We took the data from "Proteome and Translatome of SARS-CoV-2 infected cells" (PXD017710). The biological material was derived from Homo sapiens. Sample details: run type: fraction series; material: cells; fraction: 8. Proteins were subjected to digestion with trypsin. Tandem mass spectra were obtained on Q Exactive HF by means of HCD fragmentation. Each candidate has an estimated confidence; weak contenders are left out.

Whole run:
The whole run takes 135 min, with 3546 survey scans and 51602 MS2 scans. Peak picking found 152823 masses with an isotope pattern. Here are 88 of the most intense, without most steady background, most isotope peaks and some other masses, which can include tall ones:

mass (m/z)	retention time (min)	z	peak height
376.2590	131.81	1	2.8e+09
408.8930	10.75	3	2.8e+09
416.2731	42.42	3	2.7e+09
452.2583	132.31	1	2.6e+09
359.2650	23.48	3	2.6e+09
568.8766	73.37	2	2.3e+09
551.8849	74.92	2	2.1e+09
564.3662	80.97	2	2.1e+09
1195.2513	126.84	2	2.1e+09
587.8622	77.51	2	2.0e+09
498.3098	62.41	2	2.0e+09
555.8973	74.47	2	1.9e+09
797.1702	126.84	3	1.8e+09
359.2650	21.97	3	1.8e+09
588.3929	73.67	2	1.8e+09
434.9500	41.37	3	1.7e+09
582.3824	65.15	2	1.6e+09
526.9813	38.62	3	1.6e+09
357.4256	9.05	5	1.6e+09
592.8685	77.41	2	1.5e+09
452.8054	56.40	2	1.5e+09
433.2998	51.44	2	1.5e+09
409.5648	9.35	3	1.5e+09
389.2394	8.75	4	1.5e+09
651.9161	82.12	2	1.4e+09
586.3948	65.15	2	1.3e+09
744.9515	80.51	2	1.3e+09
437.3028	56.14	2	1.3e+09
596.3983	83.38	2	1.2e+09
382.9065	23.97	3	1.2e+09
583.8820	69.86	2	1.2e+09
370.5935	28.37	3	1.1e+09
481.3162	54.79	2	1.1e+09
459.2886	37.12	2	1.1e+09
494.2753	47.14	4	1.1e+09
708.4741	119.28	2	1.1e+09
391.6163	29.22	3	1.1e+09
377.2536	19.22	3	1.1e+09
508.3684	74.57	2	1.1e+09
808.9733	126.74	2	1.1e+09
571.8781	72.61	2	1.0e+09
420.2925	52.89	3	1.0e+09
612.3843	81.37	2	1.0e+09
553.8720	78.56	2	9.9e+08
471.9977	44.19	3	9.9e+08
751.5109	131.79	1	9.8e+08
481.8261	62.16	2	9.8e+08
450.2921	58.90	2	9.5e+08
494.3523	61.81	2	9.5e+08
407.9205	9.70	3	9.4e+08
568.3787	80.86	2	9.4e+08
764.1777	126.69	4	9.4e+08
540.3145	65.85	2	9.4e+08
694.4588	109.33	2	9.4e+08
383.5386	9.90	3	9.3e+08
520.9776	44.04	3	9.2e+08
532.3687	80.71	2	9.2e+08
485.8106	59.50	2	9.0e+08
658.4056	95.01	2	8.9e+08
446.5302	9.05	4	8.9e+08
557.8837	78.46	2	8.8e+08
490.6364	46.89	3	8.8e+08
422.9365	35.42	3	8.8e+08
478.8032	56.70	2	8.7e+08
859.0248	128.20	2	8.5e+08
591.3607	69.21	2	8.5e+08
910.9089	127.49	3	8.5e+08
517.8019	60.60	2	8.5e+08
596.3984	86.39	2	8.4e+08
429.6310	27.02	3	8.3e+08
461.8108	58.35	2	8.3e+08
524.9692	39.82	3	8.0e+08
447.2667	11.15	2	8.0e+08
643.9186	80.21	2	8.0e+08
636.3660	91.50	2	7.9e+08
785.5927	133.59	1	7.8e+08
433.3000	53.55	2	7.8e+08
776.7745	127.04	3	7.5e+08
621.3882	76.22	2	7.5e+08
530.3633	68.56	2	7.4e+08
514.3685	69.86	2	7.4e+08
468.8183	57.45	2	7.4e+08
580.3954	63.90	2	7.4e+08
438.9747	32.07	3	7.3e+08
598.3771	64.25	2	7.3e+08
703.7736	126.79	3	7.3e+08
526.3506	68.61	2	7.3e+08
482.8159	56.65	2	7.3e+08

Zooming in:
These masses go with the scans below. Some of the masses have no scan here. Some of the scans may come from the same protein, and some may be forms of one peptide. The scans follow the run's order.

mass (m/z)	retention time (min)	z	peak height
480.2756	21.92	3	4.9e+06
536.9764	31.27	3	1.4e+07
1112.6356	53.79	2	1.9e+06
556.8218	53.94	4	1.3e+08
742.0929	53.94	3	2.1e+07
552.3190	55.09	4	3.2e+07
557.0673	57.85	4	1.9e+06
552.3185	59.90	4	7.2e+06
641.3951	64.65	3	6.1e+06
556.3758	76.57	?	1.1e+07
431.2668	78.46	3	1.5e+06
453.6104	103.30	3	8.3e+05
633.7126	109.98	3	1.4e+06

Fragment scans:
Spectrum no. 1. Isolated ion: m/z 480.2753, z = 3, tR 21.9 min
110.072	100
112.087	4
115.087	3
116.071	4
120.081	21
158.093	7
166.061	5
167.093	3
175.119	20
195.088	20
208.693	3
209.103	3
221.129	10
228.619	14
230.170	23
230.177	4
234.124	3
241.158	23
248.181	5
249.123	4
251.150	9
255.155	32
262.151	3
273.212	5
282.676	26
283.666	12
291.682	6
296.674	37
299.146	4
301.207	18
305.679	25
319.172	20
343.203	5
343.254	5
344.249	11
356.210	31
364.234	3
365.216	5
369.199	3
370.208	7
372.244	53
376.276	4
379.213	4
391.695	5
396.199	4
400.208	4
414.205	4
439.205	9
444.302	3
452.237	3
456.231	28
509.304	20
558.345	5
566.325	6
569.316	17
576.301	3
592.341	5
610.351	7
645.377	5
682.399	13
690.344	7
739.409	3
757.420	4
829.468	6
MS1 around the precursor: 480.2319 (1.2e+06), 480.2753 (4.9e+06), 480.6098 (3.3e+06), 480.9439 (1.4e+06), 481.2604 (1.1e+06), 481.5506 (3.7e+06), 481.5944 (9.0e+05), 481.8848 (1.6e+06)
Peak labels:
m/z 110.072: H immonium
m/z 112.087: R-NH3 immonium
m/z 120.081: F immonium
m/z 158.093: y1-NH3
m/z 167.093: internal HG-CO
m/z 175.119: y1
m/z 195.088: internal HG
m/z 209.103: internal AH
m/z 221.129: internal TF-CO
m/z 228.619: y4 2+
m/z 230.170: intact tag
m/z 249.123: internal TF
m/z 251.150: internal IH
m/z 255.155: b3 2+
m/z 262.151: y2
m/z 273.212: a1
m/z 296.674: b4-H2O 2+
m/z 301.207: b1
m/z 305.679: b4 2+
m/z 319.172: y3
m/z 344.249: a2
m/z 364.234: internal LIH
m/z 370.208: b5-H2O 2+
m/z 372.244: b2
m/z 379.213: b5 2+
m/z 439.205: y4-NH3
m/z 456.231: y4
m/z 509.304: b3
m/z 569.316: y5
m/z 592.341: b4-H2O
m/z 610.351: b4
m/z 682.399: y6
m/z 739.409: b5-H2O
m/z 757.420: b5
m/z 829.468: y7
Proposed peptide: (+229.16)-AAHTFLIHGSR (high, 99%)

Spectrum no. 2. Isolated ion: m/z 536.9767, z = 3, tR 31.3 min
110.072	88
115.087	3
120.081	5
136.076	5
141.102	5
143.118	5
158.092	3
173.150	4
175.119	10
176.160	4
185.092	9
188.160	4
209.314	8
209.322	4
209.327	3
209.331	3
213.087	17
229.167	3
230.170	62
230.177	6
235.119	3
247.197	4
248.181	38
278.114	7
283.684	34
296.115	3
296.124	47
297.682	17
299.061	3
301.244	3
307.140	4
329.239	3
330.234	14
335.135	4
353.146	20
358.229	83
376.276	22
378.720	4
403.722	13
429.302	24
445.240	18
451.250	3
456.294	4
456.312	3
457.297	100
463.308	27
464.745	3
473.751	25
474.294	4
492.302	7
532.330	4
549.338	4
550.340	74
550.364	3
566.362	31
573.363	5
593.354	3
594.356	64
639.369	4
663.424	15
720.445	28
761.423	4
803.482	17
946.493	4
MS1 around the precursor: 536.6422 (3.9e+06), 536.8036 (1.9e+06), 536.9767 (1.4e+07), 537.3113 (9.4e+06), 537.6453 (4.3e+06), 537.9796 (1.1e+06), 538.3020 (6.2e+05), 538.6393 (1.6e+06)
Peak labels:
m/z 110.072: H immonium
m/z 185.092: internal PD-CO
m/z 213.087: internal PD
m/z 230.170: intact tag
m/z 235.119: internal HP
m/z 278.114: internal PDT(-18.01)-H2O
m/z 296.124: internal PDT(-18.01)
m/z 297.682: b3 2+
m/z 330.234: a1
m/z 353.146: internal PDT(-18.01)G
m/z 358.229: b1
m/z 376.276: y1
m/z 403.722: b5 2+
m/z 429.302: a2
m/z 445.240: b6 2+
m/z 451.250: y7-NH3 2+
m/z 457.297: b2
m/z 463.308: y2
m/z 464.745: b7-H2O 2+
m/z 473.751: b7 2+
m/z 532.330: y3-H2O
m/z 550.340: y3
m/z 566.362: a3
m/z 594.356: b3
m/z 663.424: y4
m/z 720.445: y5
m/z 803.482: y6
m/z 946.493: b7
Proposed peptide: (+229.16)-QVHPDT(-18.01)GISSK(+229.16) (fairly high, 90%)

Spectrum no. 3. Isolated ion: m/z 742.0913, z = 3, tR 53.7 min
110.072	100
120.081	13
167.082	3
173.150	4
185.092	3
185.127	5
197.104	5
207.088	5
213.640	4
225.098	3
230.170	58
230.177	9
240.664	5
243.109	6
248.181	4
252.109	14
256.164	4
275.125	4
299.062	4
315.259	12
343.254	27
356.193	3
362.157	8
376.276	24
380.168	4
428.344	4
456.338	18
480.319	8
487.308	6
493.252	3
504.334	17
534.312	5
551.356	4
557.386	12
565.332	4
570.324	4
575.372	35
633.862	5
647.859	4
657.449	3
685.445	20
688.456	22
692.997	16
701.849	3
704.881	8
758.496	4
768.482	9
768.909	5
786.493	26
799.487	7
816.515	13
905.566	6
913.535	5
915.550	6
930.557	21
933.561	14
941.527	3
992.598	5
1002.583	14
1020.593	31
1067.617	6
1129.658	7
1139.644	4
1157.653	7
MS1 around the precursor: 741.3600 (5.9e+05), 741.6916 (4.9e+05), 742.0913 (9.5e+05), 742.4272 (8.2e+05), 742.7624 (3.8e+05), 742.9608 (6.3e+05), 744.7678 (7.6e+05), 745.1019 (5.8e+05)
Peak labels:
m/z 110.072: H immonium
m/z 120.081: F immonium
m/z 185.127: internal LA
m/z 197.104: internal SH-CO
m/z 207.088: internal SH-H2O
m/z 225.098: internal SH
m/z 230.170: intact tag
m/z 243.109: internal NQ
m/z 252.109: internal HN
m/z 275.125: internal HH
m/z 315.259: a1
m/z 343.254: b1
m/z 356.193: internal NQL
m/z 362.157: internal SHH
m/z 376.276: y1
m/z 380.168: internal HNQ
m/z 428.344: a2
m/z 456.338: b2
m/z 487.308: y2-NH3
m/z 493.252: internal HNQL
m/z 504.334: y2
m/z 534.312: y7 2+
m/z 557.386: b3
m/z 570.324: b8-H2O 2+
m/z 575.372: y3
m/z 647.859: b9 2+
m/z 657.449: a4
m/z 685.445: b4
m/z 688.456: y4
m/z 704.881: b10 2+
m/z 758.496: a5
m/z 768.482: b5-H2O
m/z 768.909: b11 2+
m/z 786.493: b5
m/z 799.487: y5-NH3
m/z 816.515: y5
m/z 905.566: a6
m/z 913.535: y6-NH3
m/z 915.550: b6-H2O
m/z 930.557: y6
m/z 933.561: b6
m/z 992.598: a7
m/z 1002.583: b7-H2O
m/z 1020.593: b7
m/z 1067.617: y7
m/z 1129.658: a8
m/z 1139.644: b8-H2O
m/z 1157.653: b8
Proposed peptide: (+229.16)-LITQTFSHHNQLAQK(+229.16) (high, 99%)

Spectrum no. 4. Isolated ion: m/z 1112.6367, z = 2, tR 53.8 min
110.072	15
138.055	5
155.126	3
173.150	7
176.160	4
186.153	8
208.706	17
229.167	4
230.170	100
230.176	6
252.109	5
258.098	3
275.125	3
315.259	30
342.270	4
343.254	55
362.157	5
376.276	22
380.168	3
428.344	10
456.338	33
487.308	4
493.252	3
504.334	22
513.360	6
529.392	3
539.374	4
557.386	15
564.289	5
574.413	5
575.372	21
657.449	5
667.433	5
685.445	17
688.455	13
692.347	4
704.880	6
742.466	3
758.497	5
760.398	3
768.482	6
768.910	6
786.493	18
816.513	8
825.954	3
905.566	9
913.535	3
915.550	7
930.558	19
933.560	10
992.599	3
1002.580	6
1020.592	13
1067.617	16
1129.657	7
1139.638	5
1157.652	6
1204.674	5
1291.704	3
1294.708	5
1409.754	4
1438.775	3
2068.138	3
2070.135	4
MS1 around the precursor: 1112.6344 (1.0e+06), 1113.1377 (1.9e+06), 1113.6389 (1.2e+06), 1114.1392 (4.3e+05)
The same neutral mass as scan 3, in a different charge state and at about the same time. Recurring here: that scan's b11 2+, y1, y2, y3, y4, y5, y6 and y7.
Peak labels:
m/z 110.072: H immonium
m/z 230.170: intact tag
m/z 252.109: internal HN
m/z 275.125: internal HH
m/z 315.259: a1
m/z 343.254: b1
m/z 362.157: internal SHH
m/z 376.276: y1
m/z 380.168: internal HNQ
m/z 428.344: a2
m/z 456.338: b2
m/z 487.308: y2-NH3
m/z 493.252: internal HNQL
m/z 504.334: y2
m/z 529.392: a3
m/z 539.374: b3-H2O
m/z 557.386: b3
m/z 575.372: y3
m/z 657.449: a4
m/z 667.433: b4-H2O
m/z 685.445: b4
m/z 688.455: y4
m/z 704.880: b10 2+
m/z 758.497: a5
m/z 760.398: b11-NH3 2+
m/z 768.482: b5-H2O
m/z 768.910: b11 2+
m/z 786.493: b5
m/z 816.513: y5
m/z 905.566: a6
m/z 913.535: y6-NH3
m/z 915.550: b6-H2O
m/z 930.558: y6
m/z 933.560: b6
m/z 992.599: a7
m/z 1002.580: b7-H2O
m/z 1020.592: b7
m/z 1067.617: y7
m/z 1129.657: a8
m/z 1139.638: b8-H2O
m/z 1157.652: b8
m/z 1204.674: y8
m/z 1291.704: y9
m/z 1294.708: b9
m/z 1438.775: y10
Proposed peptide: (+229.16)-LITQTFSHHNQLAQK(+229.16) (high, 99%)

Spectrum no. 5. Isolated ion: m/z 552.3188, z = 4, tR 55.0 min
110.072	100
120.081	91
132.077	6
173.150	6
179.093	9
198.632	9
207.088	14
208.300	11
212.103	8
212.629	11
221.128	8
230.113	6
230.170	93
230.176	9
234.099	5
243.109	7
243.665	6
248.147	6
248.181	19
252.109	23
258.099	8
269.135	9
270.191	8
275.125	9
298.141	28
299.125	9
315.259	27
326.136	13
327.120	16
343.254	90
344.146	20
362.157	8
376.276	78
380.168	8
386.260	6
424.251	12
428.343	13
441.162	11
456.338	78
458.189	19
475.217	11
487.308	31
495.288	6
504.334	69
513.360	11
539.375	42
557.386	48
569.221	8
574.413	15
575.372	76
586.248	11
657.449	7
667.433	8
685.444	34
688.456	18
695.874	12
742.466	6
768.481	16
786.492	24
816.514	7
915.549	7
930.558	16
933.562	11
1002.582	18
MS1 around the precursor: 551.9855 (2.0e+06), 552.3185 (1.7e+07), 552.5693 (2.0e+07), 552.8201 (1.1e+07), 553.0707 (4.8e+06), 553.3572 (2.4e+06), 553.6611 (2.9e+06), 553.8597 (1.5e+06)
Peak labels: nothing assigned
Proposed peptide: no reliable match

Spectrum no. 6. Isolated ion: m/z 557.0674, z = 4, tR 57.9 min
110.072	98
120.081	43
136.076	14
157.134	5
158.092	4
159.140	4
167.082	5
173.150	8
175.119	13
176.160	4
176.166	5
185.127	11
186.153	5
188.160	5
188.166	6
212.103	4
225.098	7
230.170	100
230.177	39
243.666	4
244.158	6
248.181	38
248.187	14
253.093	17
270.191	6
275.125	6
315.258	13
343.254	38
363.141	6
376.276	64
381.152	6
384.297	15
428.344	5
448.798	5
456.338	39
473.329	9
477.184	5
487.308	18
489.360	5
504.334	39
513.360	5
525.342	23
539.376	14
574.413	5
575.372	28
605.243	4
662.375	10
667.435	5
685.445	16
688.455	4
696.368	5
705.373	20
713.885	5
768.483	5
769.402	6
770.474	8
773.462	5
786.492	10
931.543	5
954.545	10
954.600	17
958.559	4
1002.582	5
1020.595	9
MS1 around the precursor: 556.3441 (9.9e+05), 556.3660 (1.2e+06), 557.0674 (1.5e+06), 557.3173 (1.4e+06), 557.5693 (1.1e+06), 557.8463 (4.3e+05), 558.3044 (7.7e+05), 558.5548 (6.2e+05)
Relative to scan 4, the neutral mass is about 0.98 Da heavier. The peaks in common include scan 4's b2, b4, b5, b7, y1, y2, y3 and y4. Shifted by that mass, divided by the ion's charge: scan 4's b10 2+ to 705.373, b11 2+ to 769.402, y6 to 931.543.
Peak labels:
m/z 110.072: H immonium
m/z 120.081: F immonium
m/z 157.134: internal LA-CO
m/z 185.127: internal LA
m/z 225.098: internal SH
m/z 230.170: intact tag
m/z 244.158: y2-NH3 2+
m/z 253.093: internal HN(+0.98)
m/z 275.125: internal HH
m/z 315.258: a1
m/z 343.254: b1
m/z 376.276: y1
m/z 381.152: internal HN(+0.98)Q
m/z 428.344: a2
m/z 456.338: b2
m/z 477.184: internal SHHN(+0.98)
m/z 487.308: y2-NH3
m/z 504.334: y2
m/z 539.376: b3-H2O
m/z 575.372: y3
m/z 667.435: b4-H2O
m/z 685.445: b4
m/z 688.455: y4
m/z 696.368: b10-H2O 2+
m/z 705.373: b10 2+
m/z 768.483: b5-H2O
m/z 769.402: b11 2+
m/z 786.492: b5
m/z 931.543: y6
m/z 1002.582: b7-H2O
m/z 1020.595: b7
Proposed peptide: (+229.16)-LITQTFSHHN(+0.98)QLAQK(+229.16) (high, 98%)

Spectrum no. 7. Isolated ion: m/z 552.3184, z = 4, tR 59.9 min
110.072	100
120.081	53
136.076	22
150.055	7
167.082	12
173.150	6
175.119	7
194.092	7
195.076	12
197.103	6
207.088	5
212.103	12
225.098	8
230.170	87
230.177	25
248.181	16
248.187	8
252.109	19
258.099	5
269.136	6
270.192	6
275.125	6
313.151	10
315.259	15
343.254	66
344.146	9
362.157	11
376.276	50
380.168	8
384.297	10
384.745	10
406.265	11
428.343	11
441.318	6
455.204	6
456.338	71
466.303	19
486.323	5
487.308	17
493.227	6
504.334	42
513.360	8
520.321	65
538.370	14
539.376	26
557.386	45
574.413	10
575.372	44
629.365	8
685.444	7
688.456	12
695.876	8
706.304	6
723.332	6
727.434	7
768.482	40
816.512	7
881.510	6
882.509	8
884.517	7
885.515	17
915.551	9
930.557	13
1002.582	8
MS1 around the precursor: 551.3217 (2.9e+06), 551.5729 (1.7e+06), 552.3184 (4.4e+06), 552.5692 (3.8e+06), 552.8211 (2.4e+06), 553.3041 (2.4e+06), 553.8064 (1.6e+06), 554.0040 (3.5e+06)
Compared with scan 3, this peptide measures about 18.01 Da lighter. Shared peaks include scan 3's b3, b4, y1, y2, y3, y4, y5 and y6. Shifted by that mass, divided by the ion's charge: scan 3's b5 to 768.482, b6 to 915.551, b7 to 1002.582, b10 2+ to 695.876.
Peak labels:
m/z 110.072: H immonium
m/z 120.081: F immonium
m/z 194.092: internal QT(-18.01)-H2O
m/z 197.103: internal SH-CO
m/z 207.088: internal SH-H2O
m/z 212.103: internal QT(-18.01)
m/z 225.098: internal SH
m/z 230.170: intact tag
m/z 252.109: internal HN
m/z 275.125: internal HH
m/z 313.151: internal TQT(-18.01)
m/z 315.259: a1
m/z 343.254: b1
m/z 344.146: internal SHH-H2O
m/z 362.157: internal SHH
m/z 376.276: y1
m/z 380.168: internal HNQ
m/z 428.343: a2
m/z 455.204: internal T(-18.01)FSH
m/z 456.338: b2
m/z 486.323: y2-H2O
m/z 487.308: y2-NH3
m/z 504.334: y2
m/z 539.376: b3-H2O
m/z 557.386: b3
m/z 575.372: y3
m/z 685.444: b4
m/z 688.456: y4
m/z 695.876: b10 2+
m/z 768.482: b5
m/z 816.512: y5
m/z 915.551: b6
m/z 930.557: y6
m/z 1002.582: b7
Proposed peptide: (+229.16)-LITQT(-18.01)FSHHNQLAQK(+229.16) (medium, 70%); or (+229.16)-LITQTFS(-18.01)HHNQLAQK(+229.16) (very low, 15%)
These differ only in where the modification sits.

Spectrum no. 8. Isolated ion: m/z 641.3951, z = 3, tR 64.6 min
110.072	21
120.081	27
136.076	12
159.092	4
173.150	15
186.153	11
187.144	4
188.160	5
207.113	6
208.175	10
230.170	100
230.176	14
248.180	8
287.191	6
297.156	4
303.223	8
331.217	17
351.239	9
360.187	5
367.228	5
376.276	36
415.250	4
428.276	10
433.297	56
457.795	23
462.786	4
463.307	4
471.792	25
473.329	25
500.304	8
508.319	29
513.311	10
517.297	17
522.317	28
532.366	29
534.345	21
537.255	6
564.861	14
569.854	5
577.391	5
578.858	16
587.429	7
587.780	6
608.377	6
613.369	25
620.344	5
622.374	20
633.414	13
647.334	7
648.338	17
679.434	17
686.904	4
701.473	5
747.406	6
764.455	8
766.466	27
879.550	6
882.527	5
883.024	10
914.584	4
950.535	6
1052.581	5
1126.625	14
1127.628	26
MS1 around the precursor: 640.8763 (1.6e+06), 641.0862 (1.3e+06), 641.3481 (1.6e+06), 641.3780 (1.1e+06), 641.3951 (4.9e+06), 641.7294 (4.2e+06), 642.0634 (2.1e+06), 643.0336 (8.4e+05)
Peak labels:
m/z 120.081: F immonium
m/z 230.170: intact tag
m/z 351.239: b3 2+
m/z 376.276: y1
m/z 428.276: b5 2+
m/z 433.297: y2
m/z 462.786: b6-H2O 2+
m/z 471.792: b6 2+
m/z 513.311: b7-H2O 2+
m/z 522.317: b7 2+
m/z 532.366: y3
m/z 569.854: b8-H2O 2+
m/z 578.858: b8 2+
m/z 587.429: b1
m/z 613.369: b9-H2O 2+
m/z 622.374: b9 2+
m/z 679.434: y4
m/z 686.904: b10-H2O 2+
m/z 701.473: b3
m/z 766.466: y5
m/z 879.550: y6
Proposed peptide: (+229.16)-K(+229.16)GGPGSTLSFVGK(+229.16) (high, 99%)
Probable second peptide in the scan: (+229.16)-TWMVGTK(+229.16) (2+), giving b2 517.297, y3 534.345, y4 633.414, b3 648.338, b4 747.406, y5 764.455, y6 950.535

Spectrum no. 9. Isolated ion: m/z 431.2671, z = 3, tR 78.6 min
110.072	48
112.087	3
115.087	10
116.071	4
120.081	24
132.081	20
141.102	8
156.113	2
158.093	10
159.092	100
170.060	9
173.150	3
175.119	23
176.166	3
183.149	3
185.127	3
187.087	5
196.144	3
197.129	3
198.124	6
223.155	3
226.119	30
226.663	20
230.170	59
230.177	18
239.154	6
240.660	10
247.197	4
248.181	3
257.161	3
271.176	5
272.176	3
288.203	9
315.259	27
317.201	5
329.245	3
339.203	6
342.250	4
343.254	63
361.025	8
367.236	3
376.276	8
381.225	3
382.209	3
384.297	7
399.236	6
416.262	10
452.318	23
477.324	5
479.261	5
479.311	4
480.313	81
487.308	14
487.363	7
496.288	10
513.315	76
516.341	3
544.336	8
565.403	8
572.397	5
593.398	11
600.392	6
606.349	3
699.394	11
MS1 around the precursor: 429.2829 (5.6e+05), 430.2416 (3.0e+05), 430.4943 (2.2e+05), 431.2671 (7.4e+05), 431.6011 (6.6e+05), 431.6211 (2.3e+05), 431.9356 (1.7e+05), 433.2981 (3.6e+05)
Peak labels:
m/z 110.072: H immonium
m/z 112.087: R-NH3 immonium
m/z 158.093: y1-NH3
m/z 159.092: W immonium
m/z 175.119: y1
m/z 198.124: internal PQ-CO
m/z 226.119: internal PQ
m/z 230.170: intact tag
m/z 240.660: b2 2+
m/z 257.161: y4 2+
m/z 271.176: y2-NH3
m/z 288.203: y2
m/z 315.259: a1
m/z 339.203: internal PQL
m/z 343.254: b1
m/z 399.236: y3-NH3
m/z 416.262: y3
m/z 452.318: a2
m/z 480.313: b2
m/z 496.288: y4-NH3
m/z 513.315: y4
m/z 565.403: a3
m/z 593.398: b3
m/z 699.394: y5
Proposed peptide: (+229.16)-LHLWPQLR (high, 99%)

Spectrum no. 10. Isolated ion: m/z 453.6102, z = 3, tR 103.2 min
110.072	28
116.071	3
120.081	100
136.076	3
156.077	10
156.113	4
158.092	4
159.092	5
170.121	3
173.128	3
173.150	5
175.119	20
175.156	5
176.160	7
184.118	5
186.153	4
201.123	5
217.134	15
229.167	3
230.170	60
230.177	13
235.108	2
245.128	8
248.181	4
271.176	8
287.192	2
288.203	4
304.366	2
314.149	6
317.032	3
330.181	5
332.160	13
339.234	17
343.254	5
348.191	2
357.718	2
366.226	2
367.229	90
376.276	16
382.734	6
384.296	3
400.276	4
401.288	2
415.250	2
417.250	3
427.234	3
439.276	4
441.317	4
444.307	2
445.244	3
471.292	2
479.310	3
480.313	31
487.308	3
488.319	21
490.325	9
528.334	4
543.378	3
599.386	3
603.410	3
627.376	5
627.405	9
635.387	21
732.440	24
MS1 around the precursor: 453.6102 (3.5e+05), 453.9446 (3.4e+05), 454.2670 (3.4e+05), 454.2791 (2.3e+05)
Peak labels:
m/z 110.072: H immonium
m/z 120.081: F immonium
m/z 158.092: y1-NH3
m/z 173.128: internal SL-CO
m/z 175.119: y1
m/z 184.118: b1 2+
m/z 201.123: internal SL
m/z 217.134: internal FP-CO
m/z 230.170: intact tag
m/z 235.108: internal FS
m/z 245.128: internal FP
m/z 271.176: y2-NH3
m/z 288.203: y2
m/z 314.149: internal PFS-H2O
m/z 330.181: internal FSL-H2O
m/z 332.160: internal PFS
m/z 339.234: a1
m/z 348.191: internal FSL
m/z 357.718: y6-H2O 2+
m/z 367.229: b1
m/z 401.288: y3
m/z 445.244: internal PFSL
m/z 471.292: y4-NH3
m/z 480.313: b2
m/z 488.319: y4
m/z 599.386: a3
m/z 627.376: b3
m/z 635.387: y5
m/z 732.440: y6
Proposed peptide: (+229.16)-HIFPFSLIR (high, 99%)

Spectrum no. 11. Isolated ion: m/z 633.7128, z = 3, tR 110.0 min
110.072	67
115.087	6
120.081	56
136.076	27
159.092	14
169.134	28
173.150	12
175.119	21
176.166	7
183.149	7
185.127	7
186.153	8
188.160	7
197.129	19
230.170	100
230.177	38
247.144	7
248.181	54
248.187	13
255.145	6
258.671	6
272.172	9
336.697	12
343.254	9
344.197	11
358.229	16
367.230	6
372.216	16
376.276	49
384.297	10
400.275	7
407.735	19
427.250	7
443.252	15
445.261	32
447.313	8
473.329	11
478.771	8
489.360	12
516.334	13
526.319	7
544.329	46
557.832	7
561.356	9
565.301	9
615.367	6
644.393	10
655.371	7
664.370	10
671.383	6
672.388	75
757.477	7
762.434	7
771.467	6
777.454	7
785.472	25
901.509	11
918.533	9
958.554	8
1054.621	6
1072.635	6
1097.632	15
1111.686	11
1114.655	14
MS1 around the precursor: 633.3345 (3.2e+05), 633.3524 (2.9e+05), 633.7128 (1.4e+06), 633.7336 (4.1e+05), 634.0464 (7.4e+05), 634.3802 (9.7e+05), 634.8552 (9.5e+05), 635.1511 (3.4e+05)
Peak labels:
m/z 120.081: F immonium
m/z 175.119: y1
m/z 230.170: intact tag
m/z 255.145: y2-NH3
m/z 272.172: y2
m/z 344.197: internal PVF
m/z 358.229: b1
m/z 427.250: b2-H2O
m/z 445.261: b2
m/z 516.334: a3
m/z 526.319: b3-H2O
m/z 544.329: b3
m/z 557.832: y9 2+
m/z 644.393: a4
m/z 672.388: b4
m/z 757.477: a5
m/z 771.467: y6
m/z 785.472: b5
m/z 901.509: y7-NH3
m/z 918.533: y7
m/z 1097.632: y9-NH3
m/z 1114.655: y9
Proposed peptide: (+229.16)-QSVQIPVFVMIRPR (high, 98%)

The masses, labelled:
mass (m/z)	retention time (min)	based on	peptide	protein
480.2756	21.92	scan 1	(+229.16)-AAHTFLIHGSR	SLC27A3
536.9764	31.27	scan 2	(+229.16)-QVHPDT(-18.01)GISSK(+229.16)	H2BC5 (or a close relative)
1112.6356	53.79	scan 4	(+229.16)-LITQTFSHHNQLAQK(+229.16)	NUDC
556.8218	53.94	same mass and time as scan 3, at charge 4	(+229.16)-LITQTFSHHNQLAQK(+229.16)	NUDC
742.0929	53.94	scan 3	(+229.16)-LITQTFSHHNQLAQK(+229.16)	NUDC
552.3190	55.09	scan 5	unassigned	-
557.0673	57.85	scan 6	(+229.16)-LITQTFSHHN(+0.98)QLAQK(+229.16)	NUDC
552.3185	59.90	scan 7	(+229.16)-LITQT(-18.01)FSHHNQLAQK(+229.16) (site uncertain)	NUDC
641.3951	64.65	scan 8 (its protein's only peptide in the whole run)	(+229.16)-K(+229.16)GGPGSTLSFVGK(+229.16)	TRIR (rests on one peptide)
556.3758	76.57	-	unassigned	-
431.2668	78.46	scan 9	(+229.16)-LHLWPQLR	SLC27A3
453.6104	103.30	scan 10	(+229.16)-HIFPFSLIR	SLC27A3
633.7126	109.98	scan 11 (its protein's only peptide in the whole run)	(+229.16)-QSVQIPVFVMIRPR	CUTC (rests on one peptide)

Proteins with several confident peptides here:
- Scans 1, 9 and 10: 3 peptides of Long-chain fatty acid transport protein 3 (SLC27A3, Q5K4L6). These scans cover residues 20-27, 79-89 and 453-461 of its 683 residues.